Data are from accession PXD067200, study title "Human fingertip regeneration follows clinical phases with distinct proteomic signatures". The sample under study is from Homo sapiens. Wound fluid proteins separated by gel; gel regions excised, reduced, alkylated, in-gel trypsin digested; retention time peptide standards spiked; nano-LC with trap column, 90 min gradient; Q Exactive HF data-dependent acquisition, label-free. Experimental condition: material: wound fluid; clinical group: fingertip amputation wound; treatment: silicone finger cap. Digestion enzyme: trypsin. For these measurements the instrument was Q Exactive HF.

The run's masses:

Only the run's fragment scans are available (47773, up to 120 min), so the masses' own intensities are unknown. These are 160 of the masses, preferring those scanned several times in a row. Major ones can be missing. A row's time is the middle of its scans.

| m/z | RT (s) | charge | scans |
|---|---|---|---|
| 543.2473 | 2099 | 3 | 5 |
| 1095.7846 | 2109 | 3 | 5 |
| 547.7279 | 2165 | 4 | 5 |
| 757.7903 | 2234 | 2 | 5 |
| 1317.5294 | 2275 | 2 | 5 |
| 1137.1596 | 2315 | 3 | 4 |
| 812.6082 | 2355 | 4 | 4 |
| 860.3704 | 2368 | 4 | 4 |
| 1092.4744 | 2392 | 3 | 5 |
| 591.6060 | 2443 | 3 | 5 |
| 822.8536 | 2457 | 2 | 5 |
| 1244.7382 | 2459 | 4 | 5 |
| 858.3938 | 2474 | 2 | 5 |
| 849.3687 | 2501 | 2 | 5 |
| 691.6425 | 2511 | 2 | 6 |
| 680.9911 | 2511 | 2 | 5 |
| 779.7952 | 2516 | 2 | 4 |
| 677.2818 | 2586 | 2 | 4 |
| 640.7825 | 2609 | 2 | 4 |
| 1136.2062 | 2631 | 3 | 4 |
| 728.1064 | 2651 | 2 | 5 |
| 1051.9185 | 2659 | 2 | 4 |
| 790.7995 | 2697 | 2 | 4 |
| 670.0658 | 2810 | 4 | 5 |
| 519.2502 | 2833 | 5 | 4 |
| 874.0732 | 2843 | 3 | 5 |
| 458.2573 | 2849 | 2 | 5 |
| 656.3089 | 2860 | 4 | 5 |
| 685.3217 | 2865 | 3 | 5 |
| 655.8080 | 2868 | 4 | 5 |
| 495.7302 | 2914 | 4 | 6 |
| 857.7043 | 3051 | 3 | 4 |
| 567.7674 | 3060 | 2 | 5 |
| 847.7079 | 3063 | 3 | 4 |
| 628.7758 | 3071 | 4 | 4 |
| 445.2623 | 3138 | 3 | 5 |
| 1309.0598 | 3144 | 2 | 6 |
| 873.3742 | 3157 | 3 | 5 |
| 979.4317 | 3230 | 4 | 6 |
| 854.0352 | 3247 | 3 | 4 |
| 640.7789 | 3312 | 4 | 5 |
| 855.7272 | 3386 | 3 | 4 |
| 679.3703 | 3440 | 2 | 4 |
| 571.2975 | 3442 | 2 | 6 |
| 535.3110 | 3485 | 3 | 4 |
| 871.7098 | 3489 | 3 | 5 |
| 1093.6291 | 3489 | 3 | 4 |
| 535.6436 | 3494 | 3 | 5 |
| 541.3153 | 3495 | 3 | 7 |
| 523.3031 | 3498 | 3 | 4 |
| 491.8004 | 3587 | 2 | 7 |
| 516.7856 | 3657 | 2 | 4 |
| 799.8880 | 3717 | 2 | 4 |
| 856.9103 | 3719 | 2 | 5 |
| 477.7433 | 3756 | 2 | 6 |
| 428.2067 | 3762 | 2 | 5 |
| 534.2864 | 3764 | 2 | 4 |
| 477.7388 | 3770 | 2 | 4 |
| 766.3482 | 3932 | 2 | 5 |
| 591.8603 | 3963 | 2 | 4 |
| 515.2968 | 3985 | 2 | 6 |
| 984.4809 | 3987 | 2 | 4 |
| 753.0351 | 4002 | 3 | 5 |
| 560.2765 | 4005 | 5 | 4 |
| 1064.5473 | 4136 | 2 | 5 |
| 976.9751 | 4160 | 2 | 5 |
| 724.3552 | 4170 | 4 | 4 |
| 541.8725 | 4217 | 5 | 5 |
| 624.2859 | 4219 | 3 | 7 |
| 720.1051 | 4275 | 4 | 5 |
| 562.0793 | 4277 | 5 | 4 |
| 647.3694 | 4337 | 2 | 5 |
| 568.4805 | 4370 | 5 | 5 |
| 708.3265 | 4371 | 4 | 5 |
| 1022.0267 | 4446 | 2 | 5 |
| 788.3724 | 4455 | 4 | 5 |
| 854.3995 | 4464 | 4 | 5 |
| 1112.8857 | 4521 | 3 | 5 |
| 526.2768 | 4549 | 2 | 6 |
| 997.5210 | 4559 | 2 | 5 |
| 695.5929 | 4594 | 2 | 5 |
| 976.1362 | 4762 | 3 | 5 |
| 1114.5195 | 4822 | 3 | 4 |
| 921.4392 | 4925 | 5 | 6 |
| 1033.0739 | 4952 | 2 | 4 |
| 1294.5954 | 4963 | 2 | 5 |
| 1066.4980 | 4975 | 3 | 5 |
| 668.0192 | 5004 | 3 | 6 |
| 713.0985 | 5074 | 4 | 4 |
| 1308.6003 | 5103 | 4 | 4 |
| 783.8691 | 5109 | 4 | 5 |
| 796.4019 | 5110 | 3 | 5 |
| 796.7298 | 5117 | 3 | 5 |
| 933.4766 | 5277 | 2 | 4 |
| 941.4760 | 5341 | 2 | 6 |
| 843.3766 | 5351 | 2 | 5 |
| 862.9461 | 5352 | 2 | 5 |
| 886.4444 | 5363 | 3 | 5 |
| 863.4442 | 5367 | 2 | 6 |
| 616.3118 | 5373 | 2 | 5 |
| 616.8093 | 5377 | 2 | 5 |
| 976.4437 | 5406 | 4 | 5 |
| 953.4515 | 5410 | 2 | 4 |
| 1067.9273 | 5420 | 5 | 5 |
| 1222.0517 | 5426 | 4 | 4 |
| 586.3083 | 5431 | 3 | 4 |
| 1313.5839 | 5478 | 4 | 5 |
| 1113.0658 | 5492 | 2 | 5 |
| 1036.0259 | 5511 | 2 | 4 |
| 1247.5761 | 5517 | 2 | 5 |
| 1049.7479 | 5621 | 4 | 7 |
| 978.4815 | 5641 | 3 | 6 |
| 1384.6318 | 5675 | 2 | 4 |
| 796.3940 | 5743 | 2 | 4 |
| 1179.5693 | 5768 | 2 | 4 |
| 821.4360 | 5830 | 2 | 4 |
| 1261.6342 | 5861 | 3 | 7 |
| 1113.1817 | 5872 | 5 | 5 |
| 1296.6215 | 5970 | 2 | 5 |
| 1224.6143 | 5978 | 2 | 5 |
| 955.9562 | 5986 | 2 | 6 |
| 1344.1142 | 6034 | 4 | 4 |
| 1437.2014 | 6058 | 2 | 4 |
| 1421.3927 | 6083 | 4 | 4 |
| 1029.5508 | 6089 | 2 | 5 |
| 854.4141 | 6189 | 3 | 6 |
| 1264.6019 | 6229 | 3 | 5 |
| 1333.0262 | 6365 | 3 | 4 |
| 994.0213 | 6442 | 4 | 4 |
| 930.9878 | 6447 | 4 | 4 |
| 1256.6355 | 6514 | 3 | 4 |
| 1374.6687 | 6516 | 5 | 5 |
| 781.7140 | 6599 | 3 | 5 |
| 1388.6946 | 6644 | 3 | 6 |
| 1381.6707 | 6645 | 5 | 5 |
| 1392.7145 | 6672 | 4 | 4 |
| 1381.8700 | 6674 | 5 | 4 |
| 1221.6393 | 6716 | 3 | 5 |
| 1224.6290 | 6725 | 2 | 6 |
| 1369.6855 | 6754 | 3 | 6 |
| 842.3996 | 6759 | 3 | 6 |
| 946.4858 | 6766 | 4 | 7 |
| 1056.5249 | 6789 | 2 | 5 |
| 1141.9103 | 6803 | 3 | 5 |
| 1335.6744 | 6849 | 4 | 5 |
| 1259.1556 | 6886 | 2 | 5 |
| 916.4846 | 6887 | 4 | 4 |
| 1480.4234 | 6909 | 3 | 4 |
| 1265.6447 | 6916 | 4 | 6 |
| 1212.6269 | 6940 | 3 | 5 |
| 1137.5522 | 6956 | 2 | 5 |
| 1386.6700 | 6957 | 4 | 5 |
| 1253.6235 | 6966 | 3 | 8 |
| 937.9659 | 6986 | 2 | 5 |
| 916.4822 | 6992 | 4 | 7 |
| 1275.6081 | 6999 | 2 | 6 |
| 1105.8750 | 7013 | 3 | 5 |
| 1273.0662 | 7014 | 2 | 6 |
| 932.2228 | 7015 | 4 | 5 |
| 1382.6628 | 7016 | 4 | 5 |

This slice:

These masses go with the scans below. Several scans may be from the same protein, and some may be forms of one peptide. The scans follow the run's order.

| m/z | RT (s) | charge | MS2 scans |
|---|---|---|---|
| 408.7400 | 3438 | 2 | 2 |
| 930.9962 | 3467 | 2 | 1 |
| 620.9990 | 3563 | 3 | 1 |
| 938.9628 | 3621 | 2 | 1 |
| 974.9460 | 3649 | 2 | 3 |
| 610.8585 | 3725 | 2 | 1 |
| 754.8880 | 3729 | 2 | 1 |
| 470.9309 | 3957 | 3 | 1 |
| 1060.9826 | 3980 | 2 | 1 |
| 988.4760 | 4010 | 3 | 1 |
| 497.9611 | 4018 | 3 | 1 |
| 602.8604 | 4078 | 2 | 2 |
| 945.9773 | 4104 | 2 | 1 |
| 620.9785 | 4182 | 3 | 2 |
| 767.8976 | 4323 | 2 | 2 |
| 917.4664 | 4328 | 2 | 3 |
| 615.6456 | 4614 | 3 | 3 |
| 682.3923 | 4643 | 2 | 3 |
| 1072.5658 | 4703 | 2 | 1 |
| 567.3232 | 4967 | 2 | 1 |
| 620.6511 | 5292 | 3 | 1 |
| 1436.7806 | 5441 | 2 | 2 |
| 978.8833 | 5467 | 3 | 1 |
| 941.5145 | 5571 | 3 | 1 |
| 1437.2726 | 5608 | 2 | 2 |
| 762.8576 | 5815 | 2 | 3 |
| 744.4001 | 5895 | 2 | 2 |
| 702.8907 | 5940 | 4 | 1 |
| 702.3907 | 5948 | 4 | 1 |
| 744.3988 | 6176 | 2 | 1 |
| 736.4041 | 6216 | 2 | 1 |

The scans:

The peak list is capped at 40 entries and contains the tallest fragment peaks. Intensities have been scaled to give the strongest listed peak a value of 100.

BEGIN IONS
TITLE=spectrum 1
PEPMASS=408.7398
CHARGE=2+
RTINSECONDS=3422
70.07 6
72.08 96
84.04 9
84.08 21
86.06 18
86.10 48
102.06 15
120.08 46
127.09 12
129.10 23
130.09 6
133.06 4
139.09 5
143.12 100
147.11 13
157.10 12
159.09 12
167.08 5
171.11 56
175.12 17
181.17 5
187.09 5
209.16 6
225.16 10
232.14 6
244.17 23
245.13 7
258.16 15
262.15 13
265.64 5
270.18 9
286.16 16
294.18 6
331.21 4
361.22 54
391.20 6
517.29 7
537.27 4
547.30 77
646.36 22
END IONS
Candidate: GLVWVSR
Confidence: secure
From: Immunoglobulin heavy variable 3-74 (IGHV3-74, A0A0B4J1X5)
Annotation: 72.08 imm(V), 86.10 imm(L/I), 143.12 a2, 159.09 imm(W), 171.11 b2, 175.12 y1, 245.13 y2-NH3, 258.16 int. VW-CO, 262.15 y2, 265.64 y4-NH3²⁺, 270.18 b3, 286.16 int. VW, 361.22 y3, 547.30 y4, 646.36 y5

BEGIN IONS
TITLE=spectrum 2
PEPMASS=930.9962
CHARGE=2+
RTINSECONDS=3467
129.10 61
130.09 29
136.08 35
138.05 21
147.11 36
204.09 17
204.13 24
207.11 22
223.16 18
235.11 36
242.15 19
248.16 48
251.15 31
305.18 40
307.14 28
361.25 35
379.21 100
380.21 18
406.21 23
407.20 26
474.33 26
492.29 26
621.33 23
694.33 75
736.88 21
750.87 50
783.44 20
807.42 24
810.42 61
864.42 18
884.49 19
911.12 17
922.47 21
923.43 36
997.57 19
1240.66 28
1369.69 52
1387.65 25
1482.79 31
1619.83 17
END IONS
Candidate: LQHLENELTH(cam)DIITK
Confidence: uncertain
Other possibilities: LQHLENELTHD(cam)IITK, outside chance
The doubt is over which residue is modified.
From: Alpha-1-antitrypsin (SERPINA1, P01009), if the peptide is right
Annotation, taking the likeliest candidate: 129.10 y1-H2O, 130.09 y1-NH3, 147.11 y1, 223.16 int. HL-CO, 242.15 b2, 248.16 y2, 251.15 int. HL, 361.25 y3, 379.21 b3, 474.33 y4, 492.29 b4, 621.33 b5, 694.33 b11²⁺, 750.87 b12²⁺, 783.44 y6, 807.42 b13²⁺, 810.42 y13²⁺, 864.42 b7, 884.49 y7, 922.47 parent-NH3²⁺, 997.57 y8, 1240.66 y10, 1369.69 y11, 1387.65 b11, 1482.79 y12, 1619.83 y13

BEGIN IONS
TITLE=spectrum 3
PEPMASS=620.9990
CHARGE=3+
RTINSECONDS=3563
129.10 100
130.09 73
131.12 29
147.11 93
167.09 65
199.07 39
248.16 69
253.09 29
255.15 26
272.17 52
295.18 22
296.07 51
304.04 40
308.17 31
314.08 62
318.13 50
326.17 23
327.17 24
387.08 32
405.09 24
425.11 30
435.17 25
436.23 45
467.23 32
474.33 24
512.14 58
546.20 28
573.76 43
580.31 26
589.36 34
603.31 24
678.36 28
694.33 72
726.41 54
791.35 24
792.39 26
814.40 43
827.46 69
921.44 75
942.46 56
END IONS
Candidate: LQH(cam)LENELTHDIITK
Confidence: uncertain
Other possibilities: (cam)-LQHLENELTHDIITK, outside chance
The doubt is over which residue is modified.
From: Alpha-1-antitrypsin (SERPINA1, P01009), if the peptide is right
Annotation, taking the likeliest candidate: 129.10 y1-H2O, 130.09 y1-NH3, 147.11 y1, 248.16 y2, 295.18 y5²⁺, 436.23 b3, 467.23 int. LTHD, 474.33 y4, 589.36 y5, 678.36 b5, 694.33 b11²⁺, 726.41 y6, 792.39 b6, 827.46 y7, 921.44 b7

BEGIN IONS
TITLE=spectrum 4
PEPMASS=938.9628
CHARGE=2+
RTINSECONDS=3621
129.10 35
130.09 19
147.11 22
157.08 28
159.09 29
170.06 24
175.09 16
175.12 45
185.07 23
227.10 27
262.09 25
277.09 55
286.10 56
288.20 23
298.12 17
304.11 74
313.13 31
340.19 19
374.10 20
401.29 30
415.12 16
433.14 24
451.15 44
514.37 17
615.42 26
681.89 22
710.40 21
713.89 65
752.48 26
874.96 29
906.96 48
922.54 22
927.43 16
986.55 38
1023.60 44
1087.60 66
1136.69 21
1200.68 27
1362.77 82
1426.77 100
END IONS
Candidate: SSEM(ox)PELTSM(ox)HTLLLR
Confidence: secure
From: Myeloperoxidase (MPO, P05164)
Annotation: 175.12 y1, 227.10 int. PE, 277.09 int. EM(ox), 286.10 b3-H2O, 288.20 y2, 304.11 b3, 340.19 int. PEL, 401.29 y3, 433.14 b4-H2O, 451.15 b4, 514.37 y4, 615.42 y5, 681.89 y12-CH4SO²⁺, 713.89 y12²⁺, 752.48 y6, 906.96 parent-CH4SO²⁺, 986.55 y8, 1023.60 y9-CH4SO, 1087.60 y9, 1200.68 y10, 1362.77 y12-CH4SO, 1426.77 y12

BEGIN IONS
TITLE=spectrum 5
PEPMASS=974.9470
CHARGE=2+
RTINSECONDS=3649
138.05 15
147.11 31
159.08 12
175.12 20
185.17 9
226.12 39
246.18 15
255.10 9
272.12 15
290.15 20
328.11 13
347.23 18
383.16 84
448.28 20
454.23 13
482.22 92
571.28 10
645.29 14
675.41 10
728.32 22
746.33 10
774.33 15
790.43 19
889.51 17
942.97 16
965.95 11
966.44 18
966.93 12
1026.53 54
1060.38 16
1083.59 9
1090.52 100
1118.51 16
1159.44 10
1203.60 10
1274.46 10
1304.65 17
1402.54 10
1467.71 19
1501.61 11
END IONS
Candidate: DTEEEDFH(cam)VDQVTTVK
Confidence: favoured
From: Alpha-1-antitrypsin (SERPINA1, P01009), if the peptide is right
Annotation: 147.11 y1, 246.18 y2, 328.11 b3-H2O, 347.23 y3, 448.28 y4, 675.41 y6, 790.43 y7, 889.51 y8, 965.95 parent-H2O²⁺, 966.44 parent-NH3²⁺, 1060.38 b8, 1083.59 y9, 1159.44 b9, 1402.54 b11, 1501.61 b12

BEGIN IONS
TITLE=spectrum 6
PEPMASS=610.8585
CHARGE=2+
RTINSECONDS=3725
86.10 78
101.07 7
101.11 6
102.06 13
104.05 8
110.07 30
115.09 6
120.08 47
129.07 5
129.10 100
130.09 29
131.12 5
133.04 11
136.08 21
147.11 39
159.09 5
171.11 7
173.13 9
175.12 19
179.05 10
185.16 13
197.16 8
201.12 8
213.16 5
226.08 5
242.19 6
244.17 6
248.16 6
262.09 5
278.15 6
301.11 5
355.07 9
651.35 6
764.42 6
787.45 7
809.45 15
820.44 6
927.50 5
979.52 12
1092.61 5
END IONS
Candidate: KLSSW(ox)VLLMK
Confidence: outside chance
Other possibilities: KLSSWVLLM(ox)K, outside chance
The doubt is over which residue is modified.
From: Alpha-1-antitrypsin (SERPINA1, P01009), if the peptide is right
Annotation, taking the likeliest candidate: 86.10 imm(L/I), 101.11 a1, 104.05 imm(M), 129.10 y1-H2O, 130.09 y1-NH3, 147.11 y1, 159.09 imm(W), 242.19 b2, 278.15 y2, 979.52 y8, 1092.61 y9

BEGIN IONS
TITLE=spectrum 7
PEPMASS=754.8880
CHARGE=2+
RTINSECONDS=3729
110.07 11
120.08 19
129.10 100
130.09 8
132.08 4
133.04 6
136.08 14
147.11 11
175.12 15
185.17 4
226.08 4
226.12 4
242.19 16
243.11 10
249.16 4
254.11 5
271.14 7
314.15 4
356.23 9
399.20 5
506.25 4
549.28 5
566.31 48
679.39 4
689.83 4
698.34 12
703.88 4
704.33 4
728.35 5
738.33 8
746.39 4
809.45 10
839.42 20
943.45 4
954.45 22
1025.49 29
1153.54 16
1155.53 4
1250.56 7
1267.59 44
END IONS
Candidate: IKNQADC(cam)IPFFR
Confidence: secure
From: Myeloperoxidase (MPO, P05164)
Annotation: 120.08 imm(F), 133.04 imm(C(cam)), 175.12 y1, 242.19 b2, 243.11 int. NQ, 314.15 int. NQA, 356.23 b3, 549.28 y4-NH3, 566.31 y4, 679.39 y5, 689.83 y11-NH3²⁺, 698.34 y11²⁺, 839.42 y6, 954.45 y7, 1025.49 y8, 1153.54 y9, 1250.56 y10-NH3, 1267.59 y10

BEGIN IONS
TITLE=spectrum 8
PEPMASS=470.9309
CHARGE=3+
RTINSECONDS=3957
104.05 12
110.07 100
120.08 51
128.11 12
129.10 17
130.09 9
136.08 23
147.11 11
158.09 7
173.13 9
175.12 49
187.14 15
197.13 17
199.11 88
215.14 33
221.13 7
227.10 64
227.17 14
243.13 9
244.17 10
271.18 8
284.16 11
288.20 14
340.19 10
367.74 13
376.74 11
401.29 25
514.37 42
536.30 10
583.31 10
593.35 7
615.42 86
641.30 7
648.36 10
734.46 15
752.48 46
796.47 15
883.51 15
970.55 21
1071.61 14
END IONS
Relative to scan 4, this peptide measures about 466.14 Da lighter. Shared peaks include scan 4's y1, y2, y3, y4, y5 and y6.
Candidate: PELTSMHTLLLR
Confidence: secure
From: Myeloperoxidase (MPO, P05164)
Annotation: 104.05 imm(M), 110.07 imm(H), 158.09 y1-NH3, 175.12 y1, 187.14 int. LT-CO, 197.13 int. LT-H2O, 199.11 a2, 215.14 int. LT, 227.10 b2, 227.17 int. LL, 243.13 int. EL, 271.18 y2-NH3, 288.20 y2, 340.19 b3, 367.74 y6-H2O²⁺, 376.74 y6²⁺, 401.29 y3, 514.37 y4, 536.30 y9²⁺, 615.42 y5, 641.30 b6-H2O, 648.36 y11-H2O²⁺, 734.46 y6-H2O, 752.48 y6, 883.51 y7, 970.55 y8

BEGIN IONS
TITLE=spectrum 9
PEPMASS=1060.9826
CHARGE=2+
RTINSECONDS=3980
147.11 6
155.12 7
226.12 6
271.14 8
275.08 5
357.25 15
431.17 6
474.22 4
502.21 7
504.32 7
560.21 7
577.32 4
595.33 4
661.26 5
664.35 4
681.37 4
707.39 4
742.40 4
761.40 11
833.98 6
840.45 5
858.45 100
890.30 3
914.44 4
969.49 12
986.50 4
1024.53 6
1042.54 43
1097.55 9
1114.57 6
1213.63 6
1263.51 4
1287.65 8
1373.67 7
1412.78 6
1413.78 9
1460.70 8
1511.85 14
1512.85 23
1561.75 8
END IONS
Candidate: GVNC(cam)ETSC(cam)VQQPPC(cam)FPLK
Confidence: secure
From: Myeloperoxidase (MPO, P05164)
Annotation: 147.11 y1, 226.12 int. QP, 271.14 b3, 275.08 int. NC(cam), 357.25 y3, 431.17 b4, 502.21 int. PPC(cam)F, 504.32 y4, 560.21 b5, 661.26 b6, 664.35 y5, 761.40 y6, 858.45 y7, 890.30 b8-H2O, 969.49 y8-NH3, 986.50 y8, 1097.55 y9-NH3, 1114.57 y9, 1213.63 y10, 1263.51 b11, 1373.67 y11, 1460.70 y12, 1561.75 y13

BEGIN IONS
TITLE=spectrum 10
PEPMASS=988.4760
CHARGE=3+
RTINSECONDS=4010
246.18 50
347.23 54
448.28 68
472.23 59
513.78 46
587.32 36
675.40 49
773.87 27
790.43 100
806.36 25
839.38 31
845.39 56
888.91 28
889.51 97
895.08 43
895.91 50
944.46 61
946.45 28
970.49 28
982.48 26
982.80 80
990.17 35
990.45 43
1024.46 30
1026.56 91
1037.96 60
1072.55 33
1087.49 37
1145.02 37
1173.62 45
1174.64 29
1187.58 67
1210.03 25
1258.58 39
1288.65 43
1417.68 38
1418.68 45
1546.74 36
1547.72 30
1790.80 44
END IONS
Candidate: WERPFEVKDTEEEDFHVDQVTTVK
Confidence: secure
From: Alpha-1-antitrypsin (SERPINA1, P01009)
Annotation: 246.18 y2, 347.23 y3, 448.28 y4, 472.23 b3, 513.78 y9²⁺, 587.32 y10²⁺, 675.40 y6, 773.87 b12²⁺, 790.43 y7, 845.39 b6, 888.91 y15²⁺, 889.51 y8, 895.91 b14²⁺, 944.46 b7, 946.45 y16²⁺, 982.48 parent-H2O³⁺, 982.80 parent-NH3³⁺, 1026.56 y9, 1037.96 b16²⁺, 1072.55 b8, 1087.49 b17²⁺, 1145.02 b18²⁺, 1173.62 y10, 1187.58 b9, 1258.58 b20²⁺, 1288.65 b10, 1417.68 b11, 1418.68 b11 13C, 1546.74 b12, 1790.80 b14

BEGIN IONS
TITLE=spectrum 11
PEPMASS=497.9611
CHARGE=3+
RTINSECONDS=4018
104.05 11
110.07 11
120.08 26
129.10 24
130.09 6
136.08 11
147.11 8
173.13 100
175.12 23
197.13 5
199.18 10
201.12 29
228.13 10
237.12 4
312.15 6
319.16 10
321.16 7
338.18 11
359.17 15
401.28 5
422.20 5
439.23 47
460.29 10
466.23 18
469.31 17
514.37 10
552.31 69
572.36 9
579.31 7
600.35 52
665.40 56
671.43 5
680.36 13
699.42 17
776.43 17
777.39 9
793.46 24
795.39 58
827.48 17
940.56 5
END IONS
Candidate: KIVGAMVQIITYR
Confidence: secure
From: Myeloperoxidase (MPO, P05164)
Annotation: 104.05 imm(M), 136.08 imm(Y), 175.12 y1, 228.13 int. VQ, 321.16 y2-NH3, 338.18 y2, 359.17 int. MVQ, 422.20 y3-NH3, 439.23 y3, 469.31 b5, 552.31 y4, 572.36 a6, 600.35 b6, 665.40 y5, 671.43 a7, 699.42 b7, 776.43 y6-NH3, 793.46 y6, 827.48 b8, 940.56 b9

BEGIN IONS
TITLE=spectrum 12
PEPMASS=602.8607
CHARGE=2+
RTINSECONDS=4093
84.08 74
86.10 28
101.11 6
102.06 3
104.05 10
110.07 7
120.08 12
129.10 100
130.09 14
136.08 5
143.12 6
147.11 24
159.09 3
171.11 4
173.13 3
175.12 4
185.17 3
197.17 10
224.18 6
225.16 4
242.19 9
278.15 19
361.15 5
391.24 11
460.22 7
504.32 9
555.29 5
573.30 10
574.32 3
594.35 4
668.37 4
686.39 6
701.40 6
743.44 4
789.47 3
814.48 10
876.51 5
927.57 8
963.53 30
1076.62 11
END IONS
Candidate: KLSSWVLLMK
Confidence: secure
From: Alpha-1-antitrypsin (SERPINA1, P01009)
Annotation: 84.08 imm(K-NH3), 86.10 imm(L/I), 101.11 a1, 104.05 imm(M), 129.10 y1-H2O, 130.09 y1-NH3, 147.11 y1, 159.09 imm(W), 224.18 b2-H2O, 225.16 b2-NH3, 242.19 b2, 278.15 y2, 361.15 int. SSW, 391.24 y3, 460.22 int. SSWV, 504.32 y4, 594.35 parent-NH3²⁺, 701.40 b6, 789.47 y6, 814.48 b7, 876.51 y7, 927.57 b8, 963.53 y8, 1076.62 y9

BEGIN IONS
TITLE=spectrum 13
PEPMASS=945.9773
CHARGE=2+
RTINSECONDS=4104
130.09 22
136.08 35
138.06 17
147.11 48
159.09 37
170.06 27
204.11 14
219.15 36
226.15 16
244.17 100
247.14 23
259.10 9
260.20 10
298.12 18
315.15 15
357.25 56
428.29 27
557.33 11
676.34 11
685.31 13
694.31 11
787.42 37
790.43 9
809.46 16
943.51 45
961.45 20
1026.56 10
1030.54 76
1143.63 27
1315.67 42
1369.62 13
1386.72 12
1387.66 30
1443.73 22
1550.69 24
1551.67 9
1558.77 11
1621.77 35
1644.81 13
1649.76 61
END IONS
Candidate: VFSNGAD(cam)LSGVTEEAPLK
Confidence: probable
From: Alpha-1-antitrypsin (SERPINA1, P01009)
Annotation: 130.09 y1-NH3, 147.11 y1, 219.15 a2, 247.14 b2, 259.10 int. SNG, 260.20 y2, 357.25 y3, 428.29 y4, 557.33 y5, 787.42 y7, 943.51 y9, 1030.54 y10, 1143.63 y11, 1315.67 y12, 1386.72 y13, 1443.73 y14, 1644.81 y16

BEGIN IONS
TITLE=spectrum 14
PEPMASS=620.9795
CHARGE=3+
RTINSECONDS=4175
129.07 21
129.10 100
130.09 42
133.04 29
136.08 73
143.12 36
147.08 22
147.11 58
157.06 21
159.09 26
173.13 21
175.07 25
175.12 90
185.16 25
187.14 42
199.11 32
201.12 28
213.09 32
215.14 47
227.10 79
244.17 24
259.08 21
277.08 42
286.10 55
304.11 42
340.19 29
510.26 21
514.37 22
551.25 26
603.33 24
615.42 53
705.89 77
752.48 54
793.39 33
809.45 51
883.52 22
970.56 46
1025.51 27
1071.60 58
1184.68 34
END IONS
Against scan 4, this peptide measures about 15.99 Da lighter. The peaks in common include that scan's b3, y1, y4, y5 and y6. Shifted by that mass, divided by the ion's charge: scan 4's y8 to 970.56, y9 to 1071.60, y10 to 1184.68, y12²⁺ to 705.89.
Candidate: SSEM(ox)PELTSMHTLLLR
Confidence: secure
From: Myeloperoxidase (MPO, P05164)
Annotation: 147.08 a2, 157.06 b2-H2O, 175.07 b2, 175.12 y1, 286.10 b3-H2O, 304.11 b3, 340.19 int. PEL, 514.37 y4, 615.42 y5, 705.89 y12²⁺, 752.48 y6, 883.52 y7, 970.56 y8, 1071.60 y9, 1184.68 y10

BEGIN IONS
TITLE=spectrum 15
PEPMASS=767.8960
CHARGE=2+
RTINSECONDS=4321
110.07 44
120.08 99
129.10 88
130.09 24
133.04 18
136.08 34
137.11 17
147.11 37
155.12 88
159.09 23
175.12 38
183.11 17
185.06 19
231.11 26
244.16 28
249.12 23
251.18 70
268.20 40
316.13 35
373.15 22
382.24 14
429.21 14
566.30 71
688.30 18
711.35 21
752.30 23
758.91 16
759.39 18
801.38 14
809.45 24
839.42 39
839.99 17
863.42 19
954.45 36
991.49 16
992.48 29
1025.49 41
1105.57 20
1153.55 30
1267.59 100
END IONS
Candidate: (+26)-IKNQADC(cam)IPFFR
Confidence: uncertain
From: Myeloperoxidase (MPO, P05164), if the peptide is right
Annotation: 120.08 imm(F), 133.04 imm(C(cam)), 175.12 y1, 251.18 b2-NH3, 268.20 b2, 382.24 b3, 566.30 y4, 759.39 parent-NH3²⁺, 839.42 y6, 954.45 y7, 1025.49 y8, 1153.55 y9, 1267.59 y10

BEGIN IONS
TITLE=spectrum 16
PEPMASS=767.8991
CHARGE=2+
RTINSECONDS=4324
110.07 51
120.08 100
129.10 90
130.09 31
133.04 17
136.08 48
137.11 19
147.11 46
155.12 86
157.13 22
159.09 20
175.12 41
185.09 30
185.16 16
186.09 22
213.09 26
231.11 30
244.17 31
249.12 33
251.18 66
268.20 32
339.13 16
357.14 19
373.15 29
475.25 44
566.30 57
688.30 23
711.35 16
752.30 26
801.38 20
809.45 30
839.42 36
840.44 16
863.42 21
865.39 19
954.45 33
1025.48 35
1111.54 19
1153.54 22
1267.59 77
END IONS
Compared with scan 7, this peptide measures about 26.02 Da heavier. Shared peaks include that scan's y1, y4, y6, y7, y8, y9 and y10. Moved by the same mass: scan 7's b2 to 268.20.
Candidate: (+26)-IKNQADC(cam)IPFFR
Confidence: uncertain
From: Myeloperoxidase (MPO, P05164), if the peptide is right
Annotation: 120.08 imm(F), 133.04 imm(C(cam)), 175.12 y1, 251.18 b2-NH3, 268.20 b2, 566.30 y4, 839.42 y6, 954.45 y7, 1025.48 y8, 1153.54 y9, 1267.59 y10

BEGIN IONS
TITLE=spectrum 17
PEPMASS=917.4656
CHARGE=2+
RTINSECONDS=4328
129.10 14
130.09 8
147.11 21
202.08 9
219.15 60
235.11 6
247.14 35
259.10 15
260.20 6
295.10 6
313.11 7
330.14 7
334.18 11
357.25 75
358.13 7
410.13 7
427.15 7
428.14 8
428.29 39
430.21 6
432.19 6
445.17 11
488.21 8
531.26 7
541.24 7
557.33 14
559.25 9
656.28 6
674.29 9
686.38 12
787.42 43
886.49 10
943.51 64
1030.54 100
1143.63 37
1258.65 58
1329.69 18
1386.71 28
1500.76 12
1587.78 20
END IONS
Against scan 13, the neutral mass is about 57.02 Da lighter. The peaks in common include that scan's y2, y3, y4, y5, y7, y9, y10 and y11. Moved by the same mass: that scan's y12 to 1258.65, y13 to 1329.69, y14 to 1386.71, y16 to 1587.78.
Candidate: VFSNGADLSGVTEEAPLK
Confidence: secure
From: Alpha-1-antitrypsin (SERPINA1, P01009)
Annotation: 129.10 y1-H2O, 130.09 y1-NH3, 147.11 y1, 202.08 int. SN, 219.15 a2, 235.11 int. FS, 247.14 b2, 259.10 int. SNG, 260.20 y2, 330.14 int. SNGA, 334.18 b3, 357.25 y3, 358.13 int. NGAD, 428.29 y4, 430.21 b4-H2O, 488.21 b5-NH3, 557.33 y5, 559.25 b6-NH3, 686.38 y6, 787.42 y7, 886.49 y8, 943.51 y9, 1030.54 y10, 1143.63 y11, 1258.65 y12, 1329.69 y13, 1386.71 y14, 1500.76 y15, 1587.78 y16

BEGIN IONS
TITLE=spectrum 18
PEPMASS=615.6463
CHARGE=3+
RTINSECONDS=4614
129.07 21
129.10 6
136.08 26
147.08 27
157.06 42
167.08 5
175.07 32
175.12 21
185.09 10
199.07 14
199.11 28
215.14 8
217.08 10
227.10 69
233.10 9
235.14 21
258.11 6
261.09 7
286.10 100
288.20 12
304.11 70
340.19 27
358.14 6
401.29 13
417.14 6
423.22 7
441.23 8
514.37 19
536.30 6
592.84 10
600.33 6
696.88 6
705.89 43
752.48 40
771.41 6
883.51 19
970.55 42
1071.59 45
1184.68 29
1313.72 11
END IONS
Relative to scan 14, this peptide measures about 16.00 Da lighter. Shared peaks include that scan's y1, y4, y6, y7, y8, y9, y10 and y12²⁺.
Candidate: SSEMPELTSMHTLLLR
Confidence: secure
From: Myeloperoxidase (MPO, P05164)
Annotation: 147.08 a2, 157.06 b2-H2O, 175.07 b2, 175.12 y1, 199.07 int. SE-H2O, 199.11 int. PE-CO, 215.14 int. LT, 217.08 int. SE, 227.10 int. PE, 233.10 int. EM-CO, 261.09 int. EM, 286.10 b3-H2O, 288.20 y2, 304.11 b3, 340.19 int. PEL, 358.14 int. EMP, 401.29 y3, 417.14 b4-H2O, 441.23 int. PELT, 514.37 y4, 536.30 y9²⁺, 592.84 y10²⁺, 696.88 y12-H2O²⁺, 705.89 y12²⁺, 752.48 y6, 771.41 y13²⁺, 883.51 y7, 970.55 y8, 1071.59 y9, 1184.68 y10, 1313.72 y11

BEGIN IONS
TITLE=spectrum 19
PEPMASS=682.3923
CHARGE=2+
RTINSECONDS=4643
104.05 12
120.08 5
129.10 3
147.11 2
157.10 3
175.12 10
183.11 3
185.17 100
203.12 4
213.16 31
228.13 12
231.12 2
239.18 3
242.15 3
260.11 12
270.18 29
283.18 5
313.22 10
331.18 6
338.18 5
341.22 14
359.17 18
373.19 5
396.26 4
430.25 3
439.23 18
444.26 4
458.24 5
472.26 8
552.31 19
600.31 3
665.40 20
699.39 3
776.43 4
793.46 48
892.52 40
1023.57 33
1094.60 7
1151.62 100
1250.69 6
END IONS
Against scan 11, the neutral mass is about 128.09 Da lighter. The peaks in common include that scan's y1, y2, y3, y4, y5 and y6. Shifted by that mass: that scan's b5 to 341.22 (b4 here), b6 to 472.26 (b5 here), b8 to 699.39 (b7 here).
Candidate: IVGAMVQIITYR
Confidence: secure
From: Myeloperoxidase (MPO, P05164)
Annotation: 104.05 imm(M), 129.10 int. VG-CO, 157.10 int. VG, 175.12 y1, 185.17 a2, 203.12 int. MV-CO, 213.16 b2, 228.13 int. VQ, 231.12 int. MV, 242.15 int. QI, 260.11 int. GAM, 270.18 b3, 313.22 a4, 338.18 y2, 341.22 b4, 359.17 int. MVQ, 439.23 y3, 444.26 a5, 472.26 b5, 552.31 y4, 665.40 y5, 699.39 b7, 776.43 y6-NH3, 793.46 y6, 892.52 y7, 1023.57 y8, 1094.60 y9, 1151.62 y10, 1250.69 y11

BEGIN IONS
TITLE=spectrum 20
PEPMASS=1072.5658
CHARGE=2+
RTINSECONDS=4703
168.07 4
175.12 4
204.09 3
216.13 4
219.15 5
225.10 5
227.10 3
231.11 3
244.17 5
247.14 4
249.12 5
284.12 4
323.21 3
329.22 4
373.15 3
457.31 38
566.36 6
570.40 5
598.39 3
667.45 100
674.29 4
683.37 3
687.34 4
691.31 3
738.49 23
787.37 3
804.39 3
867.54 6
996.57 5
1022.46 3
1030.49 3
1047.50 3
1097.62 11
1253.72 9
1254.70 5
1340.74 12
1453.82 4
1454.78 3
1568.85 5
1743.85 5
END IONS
Compared with scan 17, the neutral mass is about 310.20 Da heavier. Shared peaks include scan 17's b2. Moved by the same mass: that scan's y1 to 457.31 (y4 here), y2 to 570.40 (y5 here), y3 to 667.45 (y6 here), y4 to 738.49 (y7 here), y5 to 867.54 (y8 here).
Candidate: VFSNGADLSGVTEEAPLKLS(-h2o)K
Confidence: probable
From: Alpha-1-antitrypsin (SERPINA1, P01009)
Annotation: 216.13 y2, 219.15 a2, 247.14 b2, 329.22 y3, 457.31 y4, 570.40 y5, 667.45 y6, 674.29 b7-NH3, 691.31 b7, 738.49 y7, 787.37 b8-NH3, 804.39 b8, 867.54 y8, 996.57 y9, 1030.49 b11-NH3, 1047.50 b11, 1097.62 y10, 1253.72 y12, 1340.74 y13, 1453.82 y14, 1568.85 y15

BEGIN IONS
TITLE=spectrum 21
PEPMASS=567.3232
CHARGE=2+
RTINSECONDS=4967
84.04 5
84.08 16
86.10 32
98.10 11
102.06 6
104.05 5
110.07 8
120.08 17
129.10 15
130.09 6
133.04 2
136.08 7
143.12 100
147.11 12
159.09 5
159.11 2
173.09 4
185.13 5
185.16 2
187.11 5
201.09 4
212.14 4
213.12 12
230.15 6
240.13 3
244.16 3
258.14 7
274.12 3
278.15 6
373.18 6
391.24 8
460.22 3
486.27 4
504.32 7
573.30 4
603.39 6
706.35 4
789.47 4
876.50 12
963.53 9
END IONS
Against scan 12, the neutral mass is about 71.07 Da lighter. Shared peaks include that scan's y1, y2, y3, y4, y6, y7 and y8.
Candidate: (cam)-LSSWVLLMK
Confidence: probable
From: Alpha-1-antitrypsin (SERPINA1, P01009)
Annotation: 84.08 imm(K-NH3), 86.10 imm(L/I), 104.05 imm(M), 129.10 y1-H2O, 130.09 y1-NH3, 143.12 a1, 147.11 y1, 159.09 imm(W), 230.15 a2, 240.13 b2-H2O, 258.14 b2, 274.12 int. SW, 278.15 y2, 373.18 int. SWV, 391.24 y3, 460.22 int. SSWV, 486.27 int. SWVL, 504.32 y4, 603.39 y5, 789.47 y6, 876.50 y7, 963.53 y8

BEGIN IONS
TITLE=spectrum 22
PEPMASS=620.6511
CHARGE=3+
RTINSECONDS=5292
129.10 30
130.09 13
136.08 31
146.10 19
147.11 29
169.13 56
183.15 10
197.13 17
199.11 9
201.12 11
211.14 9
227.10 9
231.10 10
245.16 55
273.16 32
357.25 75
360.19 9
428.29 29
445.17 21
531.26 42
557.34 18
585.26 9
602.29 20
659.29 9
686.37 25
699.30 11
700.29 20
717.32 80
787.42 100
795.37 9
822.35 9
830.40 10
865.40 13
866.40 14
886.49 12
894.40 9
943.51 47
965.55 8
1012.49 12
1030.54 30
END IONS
Relative to scan 17, this peptide measures about 26.01 Da heavier. The peaks in common include that scan's y1, y3, y4, y6, y7, y8, y9 and y10. Shifted by that mass: that scan's b2 to 273.16, b3 to 360.19.
Candidate: (+26)-VFSNGADLSGVTEEAPLK
Confidence: probable
From: Alpha-1-antitrypsin (SERPINA1, P01009)
Annotation: 129.10 y1-H2O, 130.09 y1-NH3, 147.11 y1, 183.15 int. PL-CO, 201.12 int. LS, 211.14 int. PL, 231.10 int. TE, 245.16 a2, 273.16 b2, 357.25 y3, 360.19 b3, 428.29 y4, 531.26 b5, 585.26 b6-NH3, 602.29 b6, 686.37 y6, 699.30 b7-H2O, 700.29 b7-NH3, 717.32 b7, 787.42 y7, 830.40 b8, 886.49 y8, 943.51 y9, 1030.54 y10

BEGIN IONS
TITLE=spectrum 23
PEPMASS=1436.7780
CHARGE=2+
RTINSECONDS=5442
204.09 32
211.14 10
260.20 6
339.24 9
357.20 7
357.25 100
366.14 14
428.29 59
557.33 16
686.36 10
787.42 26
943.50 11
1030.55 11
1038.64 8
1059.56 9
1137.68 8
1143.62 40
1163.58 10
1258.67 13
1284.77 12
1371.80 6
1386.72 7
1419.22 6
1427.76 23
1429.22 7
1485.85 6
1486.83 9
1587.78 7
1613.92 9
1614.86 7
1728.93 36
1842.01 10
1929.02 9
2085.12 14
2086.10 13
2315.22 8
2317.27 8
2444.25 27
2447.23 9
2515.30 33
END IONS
Candidate: SVLGQLGITK(ac)VFSNGADLSGVTEEAPLK
Confidence: outside chance
Other possibilities: (ac)-SVLGQLGITKVFSNGADLSGVTEEAPLK, outside chance
The doubt is over which residue is modified.
From: Alpha-1-antitrypsin (SERPINA1, P01009), if the peptide is right
Annotation, taking the likeliest candidate: 211.14 int. PL, 260.20 y2, 339.24 y3-H2O, 357.25 y3, 428.29 y4, 557.33 y5, 686.36 y6, 787.42 y7, 943.50 y9, 1030.55 y10, 1143.62 y11, 1258.67 y12, 1386.72 y14, 1427.76 parent-H2O²⁺, 1486.83 b14, 1587.78 y16, 1614.86 b16, 2086.10 b21

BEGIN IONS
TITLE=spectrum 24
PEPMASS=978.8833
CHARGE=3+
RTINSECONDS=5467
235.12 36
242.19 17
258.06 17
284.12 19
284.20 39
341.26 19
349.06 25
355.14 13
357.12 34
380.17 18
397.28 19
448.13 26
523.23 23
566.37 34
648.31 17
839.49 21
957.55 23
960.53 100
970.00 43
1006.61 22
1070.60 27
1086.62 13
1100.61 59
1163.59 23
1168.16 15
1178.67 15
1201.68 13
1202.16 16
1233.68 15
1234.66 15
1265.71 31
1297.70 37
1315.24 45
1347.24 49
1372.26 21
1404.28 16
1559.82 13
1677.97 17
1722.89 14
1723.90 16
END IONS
Candidate: KIVGAMVQIITYRDYLPLVLGPTAM(ox)R
Confidence: uncertain
From: Myeloperoxidase (MPO, P05164), if the peptide is right
Annotation: 242.19 b2, 341.26 b3, 648.31 y6, 957.55 parent-CH4SO³⁺, 1006.61 y10-CH4SO, 1070.60 y10, 1168.16 y20²⁺, 1233.68 y21²⁺, 1297.70 y23²⁺, 1315.24 y24-CH4SO²⁺, 1347.24 y24²⁺, 1372.26 b25-NH3²⁺

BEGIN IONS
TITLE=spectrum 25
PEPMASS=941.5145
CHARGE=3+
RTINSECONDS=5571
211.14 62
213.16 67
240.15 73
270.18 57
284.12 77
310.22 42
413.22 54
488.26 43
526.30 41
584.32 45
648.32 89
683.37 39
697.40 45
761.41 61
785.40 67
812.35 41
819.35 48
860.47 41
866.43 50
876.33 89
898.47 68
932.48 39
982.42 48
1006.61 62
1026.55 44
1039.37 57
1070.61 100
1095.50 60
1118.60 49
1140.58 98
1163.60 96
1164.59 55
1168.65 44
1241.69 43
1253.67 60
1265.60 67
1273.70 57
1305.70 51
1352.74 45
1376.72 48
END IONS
Candidate: IVGAM(ox)VQIITYRDYLPLVLGPTAM(ox)R
Confidence: probable
From: Myeloperoxidase (MPO, P05164)
Annotation: 213.16 b2, 270.18 b3, 310.22 int. PLV, 488.26 b5, 584.32 y6-CH4SO, 648.32 y6, 697.40 y7-CH4SO, 761.41 y7, 860.47 y8, 1006.61 y10-CH4SO, 1070.61 y10, 1273.70 y23-CH4SO²⁺, 1305.70 y23²⁺

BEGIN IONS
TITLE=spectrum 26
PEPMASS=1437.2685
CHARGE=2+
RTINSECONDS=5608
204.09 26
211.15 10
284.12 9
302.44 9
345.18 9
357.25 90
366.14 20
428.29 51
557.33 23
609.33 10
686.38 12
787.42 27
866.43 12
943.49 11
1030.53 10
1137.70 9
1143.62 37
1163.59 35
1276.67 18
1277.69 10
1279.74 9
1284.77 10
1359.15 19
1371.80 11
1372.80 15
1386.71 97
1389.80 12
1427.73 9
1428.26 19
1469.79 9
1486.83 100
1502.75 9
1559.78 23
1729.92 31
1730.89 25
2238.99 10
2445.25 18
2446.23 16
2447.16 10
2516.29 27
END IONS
Candidate: SVLGQLGITK(carb)VFSNGADLSGVTEEAPLK
Confidence: outside chance
From: Alpha-1-antitrypsin (SERPINA1, P01009), if the peptide is right
Annotation: 211.15 int. PL, 357.25 y3, 428.29 y4, 557.33 y5, 686.38 y6, 787.42 y7, 943.49 y9, 1030.53 y10, 1143.62 y11, 1386.71 y14, 1428.26 parent-H2O²⁺, 1469.79 b14-H2O, 1730.89 b17, 2446.23 b24

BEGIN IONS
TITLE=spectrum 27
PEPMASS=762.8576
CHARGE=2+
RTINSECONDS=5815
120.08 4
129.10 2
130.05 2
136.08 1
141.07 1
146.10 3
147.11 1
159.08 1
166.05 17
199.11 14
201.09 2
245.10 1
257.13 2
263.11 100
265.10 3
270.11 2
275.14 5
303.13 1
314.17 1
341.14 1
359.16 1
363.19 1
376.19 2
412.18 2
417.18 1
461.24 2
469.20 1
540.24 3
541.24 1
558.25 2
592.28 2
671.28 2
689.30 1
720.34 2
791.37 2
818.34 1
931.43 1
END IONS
Candidate: GTEAAGAMFLEAIPM(ox)
Confidence: secure
From: Alpha-1-antitrypsin (SERPINA1, P01009)
Annotation: 120.08 imm(F), 141.07 b2-H2O, 159.08 b2, 166.05 y1, 199.11 y2-CH4SO, 201.09 int. EA, 245.10 y2-H2O, 263.11 y2, 270.11 b3-H2O, 314.17 int. LEA, 341.14 b4-H2O, 359.16 b4, 376.19 y3, 412.18 b5-H2O, 461.24 int. FLEA, 469.20 b6-H2O, 540.24 b7-H2O, 558.25 b7, 671.28 b8-H2O, 689.30 b8, 818.34 b9-H2O, 931.43 b10-H2O

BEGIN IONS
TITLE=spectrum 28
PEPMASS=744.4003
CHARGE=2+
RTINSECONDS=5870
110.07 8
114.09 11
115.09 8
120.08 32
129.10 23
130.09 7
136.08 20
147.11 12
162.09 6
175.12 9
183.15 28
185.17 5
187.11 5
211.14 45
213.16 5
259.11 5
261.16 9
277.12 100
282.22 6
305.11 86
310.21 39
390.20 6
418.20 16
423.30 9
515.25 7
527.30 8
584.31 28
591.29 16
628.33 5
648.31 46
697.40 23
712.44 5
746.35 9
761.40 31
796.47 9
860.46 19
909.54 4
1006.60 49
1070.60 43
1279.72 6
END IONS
Compared with scan 25, the neutral mass is about 1334.74 Da lighter. Shared peaks include scan 25's y6, y7, y8 and y10.
Candidate: (+26)-DYLPLVLGPTAM(ox)R
Confidence: probable
From: Myeloperoxidase (MPO, P05164)
Annotation: 136.08 imm(Y), 175.12 y1, 183.15 int. LP-CO, 185.17 int. LV-CO, 211.14 int. LP, 213.16 int. LV, 277.12 a2, 305.11 b2, 310.21 int. PLV, 390.20 a3, 418.20 b3, 423.30 int. LPLV, 515.25 b4, 527.30 y10-NH3²⁺, 584.31 y6-CH4SO, 591.29 y5, 628.33 b5, 648.31 y6, 697.40 y7-CH4SO, 761.40 y7, 796.47 y8-CH4SO, 860.46 y8, 1006.60 y10-CH4SO, 1070.60 y10

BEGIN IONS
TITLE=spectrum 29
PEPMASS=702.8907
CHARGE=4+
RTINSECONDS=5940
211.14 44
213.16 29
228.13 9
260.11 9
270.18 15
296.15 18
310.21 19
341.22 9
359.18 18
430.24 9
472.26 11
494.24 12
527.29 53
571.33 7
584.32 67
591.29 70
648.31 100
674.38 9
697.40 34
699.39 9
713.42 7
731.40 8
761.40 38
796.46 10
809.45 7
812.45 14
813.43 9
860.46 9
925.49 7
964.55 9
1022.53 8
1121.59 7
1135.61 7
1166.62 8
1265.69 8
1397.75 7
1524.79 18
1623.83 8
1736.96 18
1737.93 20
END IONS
Candidate: IVGAMVQIITYRDYLPLVLGPTAM(ox)R as its M+2 isotope
Confidence: secure
From: Myeloperoxidase (MPO, P05164)
Annotation: 211.14 int. LP, 213.16 b2, 228.13 int. VQ, 260.11 int. GAM, 270.18 b3, 296.15 y5²⁺, 310.21 int. PLV, 341.22 b4, 359.18 int. MVQ, 430.24 y4-CH4SO, 472.26 b5, 494.24 y4, 527.29 y10-NH3²⁺, 571.33 b6, 584.32 y6-CH4SO, 591.29 y5, 648.31 y6, 697.40 y7-CH4SO, 699.39 b7, 731.40 y13²⁺, 761.40 y7, 809.45 y14²⁺, 860.46 y8, 1736.96 b15

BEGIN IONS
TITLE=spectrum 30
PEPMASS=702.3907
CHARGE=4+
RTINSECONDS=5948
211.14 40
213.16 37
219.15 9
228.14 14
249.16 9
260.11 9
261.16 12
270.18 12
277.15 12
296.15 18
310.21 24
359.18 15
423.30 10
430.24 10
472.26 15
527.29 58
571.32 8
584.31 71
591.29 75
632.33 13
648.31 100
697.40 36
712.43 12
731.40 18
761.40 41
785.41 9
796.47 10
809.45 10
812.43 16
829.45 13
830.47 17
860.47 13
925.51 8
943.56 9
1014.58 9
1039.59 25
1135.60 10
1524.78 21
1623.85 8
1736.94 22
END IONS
Relative to scan 25, the neutral mass is about 15.99 Da lighter. Recurring here: that scan's b2, b3, y6, y7 and y8. Moved by the same mass: scan 25's b5 to 472.26.
Candidate: IVGAMVQIITYRDYLPLVLGPTAM(ox)R
Confidence: secure
From: Myeloperoxidase (MPO, P05164)
Annotation: 211.14 int. LP, 213.16 b2, 228.14 int. VQ, 249.16 int. YL-CO, 260.11 int. GAM, 270.18 b3, 277.15 int. YL, 296.15 y5²⁺, 310.21 int. PLV, 359.18 int. MVQ, 423.30 int. LPLV, 430.24 y4-CH4SO, 472.26 b5, 527.29 y10-NH3²⁺, 571.32 b6, 584.31 y6-CH4SO, 591.29 y5, 648.31 y6, 697.40 y7-CH4SO, 731.40 y13²⁺, 761.40 y7, 796.47 y8-CH4SO, 809.45 y14²⁺, 812.43 b14²⁺, 860.47 y8, 1014.58 b18-H2O²⁺, 1623.85 b14, 1736.94 b15

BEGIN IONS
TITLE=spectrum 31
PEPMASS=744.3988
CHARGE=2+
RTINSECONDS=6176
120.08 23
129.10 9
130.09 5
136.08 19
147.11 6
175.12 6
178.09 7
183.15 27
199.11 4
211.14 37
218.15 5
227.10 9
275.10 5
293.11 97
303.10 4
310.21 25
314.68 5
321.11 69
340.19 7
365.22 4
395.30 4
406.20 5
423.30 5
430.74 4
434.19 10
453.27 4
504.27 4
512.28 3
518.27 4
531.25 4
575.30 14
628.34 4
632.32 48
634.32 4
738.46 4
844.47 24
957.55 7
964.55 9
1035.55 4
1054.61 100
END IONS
Candidate: (ac)-DYLPLVLGPTAMR
Confidence: favoured
From: Myeloperoxidase (MPO, P05164), if the peptide is right
Annotation: 136.08 imm(Y), 175.12 y1, 183.15 int. LP-CO, 199.11 int. PT, 211.14 int. LP, 293.11 a2, 303.10 b2-H2O, 310.21 int. PLV, 321.11 b2, 406.20 a3, 423.30 int. LPLV, 434.19 b3, 531.25 b4, 575.30 y5, 632.32 y6, 844.47 y8, 957.55 y9, 1054.61 y10

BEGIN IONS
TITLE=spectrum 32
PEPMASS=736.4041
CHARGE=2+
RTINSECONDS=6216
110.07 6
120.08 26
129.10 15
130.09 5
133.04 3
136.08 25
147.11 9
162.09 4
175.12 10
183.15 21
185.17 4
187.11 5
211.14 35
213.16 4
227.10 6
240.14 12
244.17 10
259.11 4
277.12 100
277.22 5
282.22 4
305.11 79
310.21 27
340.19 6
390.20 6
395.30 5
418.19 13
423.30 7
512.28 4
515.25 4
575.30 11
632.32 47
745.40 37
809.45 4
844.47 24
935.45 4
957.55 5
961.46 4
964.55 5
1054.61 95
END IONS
Against scan 28, this peptide measures about 15.99 Da lighter. The peaks in common include scan 28's b2, b3, b4 and y1. Moved by the same mass: scan 28's y5 to 575.30, y6 to 632.32, y7 to 745.40, y8 to 844.47, y10 to 1054.61.
Candidate: (+26)-DYLPLVLGPTAMR
Confidence: probable
From: Myeloperoxidase (MPO, P05164)
Annotation: 136.08 imm(Y), 175.12 y1, 183.15 int. LP-CO, 185.17 int. LV-CO, 211.14 int. LP, 213.16 int. LV, 277.12 a2, 305.11 b2, 310.21 int. PLV, 390.20 a3, 418.19 b3, 423.30 int. LPLV, 515.25 b4, 575.30 y5, 632.32 y6, 745.40 y7, 844.47 y8, 957.55 y9, 1054.61 y10

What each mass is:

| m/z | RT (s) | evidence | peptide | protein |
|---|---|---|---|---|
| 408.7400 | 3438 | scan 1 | GLVWVSR | IGHV3-74 |
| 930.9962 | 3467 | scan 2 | LQHLENELTH(cam)DIITK (uncertain) | SERPINA1, if the peptide is right |
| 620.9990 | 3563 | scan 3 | LQH(cam)LENELTHDIITK (only a guess) | SERPINA1, if the peptide is right |
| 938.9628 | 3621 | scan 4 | SSEM(ox)PELTSM(ox)HTLLLR | MPO |
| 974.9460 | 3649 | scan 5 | DTEEEDFH(cam)VDQVTTVK (uncertain) | SERPINA1, if the peptide is right |
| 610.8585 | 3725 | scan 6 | KLSSW(ox)VLLMK (only a guess) | SERPINA1, if the peptide is right |
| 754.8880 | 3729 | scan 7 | IKNQADC(cam)IPFFR | MPO |
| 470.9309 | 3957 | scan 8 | PELTSMHTLLLR | MPO |
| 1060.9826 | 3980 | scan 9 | GVNC(cam)ETSC(cam)VQQPPC(cam)FPLK | MPO |
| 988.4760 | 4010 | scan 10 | WERPFEVKDTEEEDFHVDQVTTVK | SERPINA1 |
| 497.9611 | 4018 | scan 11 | KIVGAMVQIITYR | MPO |
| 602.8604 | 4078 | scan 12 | KLSSWVLLMK | SERPINA1 |
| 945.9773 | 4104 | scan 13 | VFSNGAD(cam)LSGVTEEAPLK | SERPINA1 |
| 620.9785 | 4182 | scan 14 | SSEM(ox)PELTSMHTLLLR | MPO |
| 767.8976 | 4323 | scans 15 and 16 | (+26)-IKNQADC(cam)IPFFR (uncertain) | MPO, if the peptide is right |
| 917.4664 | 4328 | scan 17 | VFSNGADLSGVTEEAPLK | SERPINA1 |
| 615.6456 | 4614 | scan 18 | SSEMPELTSMHTLLLR | MPO |
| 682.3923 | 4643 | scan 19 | IVGAMVQIITYR | MPO |
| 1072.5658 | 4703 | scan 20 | VFSNGADLSGVTEEAPLKLS(-h2o)K | SERPINA1 |
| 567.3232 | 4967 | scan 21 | (cam)-LSSWVLLMK | SERPINA1 |
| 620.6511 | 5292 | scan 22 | (+26)-VFSNGADLSGVTEEAPLK | SERPINA1 |
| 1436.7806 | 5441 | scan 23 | SVLGQLGITK(ac)VFSNGADLSGVTEEAPLK (only a guess) | SERPINA1, if the peptide is right |
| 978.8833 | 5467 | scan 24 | KIVGAMVQIITYRDYLPLVLGPTAM(ox)R (uncertain) | MPO, if the peptide is right |
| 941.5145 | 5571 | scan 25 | IVGAM(ox)VQIITYRDYLPLVLGPTAM(ox)R | MPO |
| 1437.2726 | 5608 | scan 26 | SVLGQLGITK(carb)VFSNGADLSGVTEEAPLK (only a guess) | SERPINA1, if the peptide is right |
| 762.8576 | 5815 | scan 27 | GTEAAGAMFLEAIPM(ox) | SERPINA1 |
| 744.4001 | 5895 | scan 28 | (+26)-DYLPLVLGPTAM(ox)R | MPO |
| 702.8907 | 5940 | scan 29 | IVGAMVQIITYRDYLPLVLGPTAM(ox)R as its M+2 isotope | MPO |
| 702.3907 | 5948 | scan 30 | IVGAMVQIITYRDYLPLVLGPTAM(ox)R | MPO |
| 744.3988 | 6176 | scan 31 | (ac)-DYLPLVLGPTAMR (uncertain) | MPO, if the peptide is right |
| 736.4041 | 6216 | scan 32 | (+26)-DYLPLVLGPTAMR | MPO |

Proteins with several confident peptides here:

- Scans 4, 7, 8, 9, 11, 14, 18, 19, 25, 28, 29, 30 and 32: 8 peptides of Myeloperoxidase (MPO, P05164). These scans cover residues 278-295, 303-314, 406-421 and 448-473 of its 745 residues. Scans 15, 16, 24 and 31 may belong here too.
- Scans 10, 12, 13, 17, 20, 21, 22 and 27: 6 peptides of Alpha-1-antitrypsin (SERPINA1, P01009). These scans cover residues 218-241, 258-267, 335-355 and 368-382 of its 418 residues. Scans 2, 3, 5, 6, 23 and 26 may belong here too.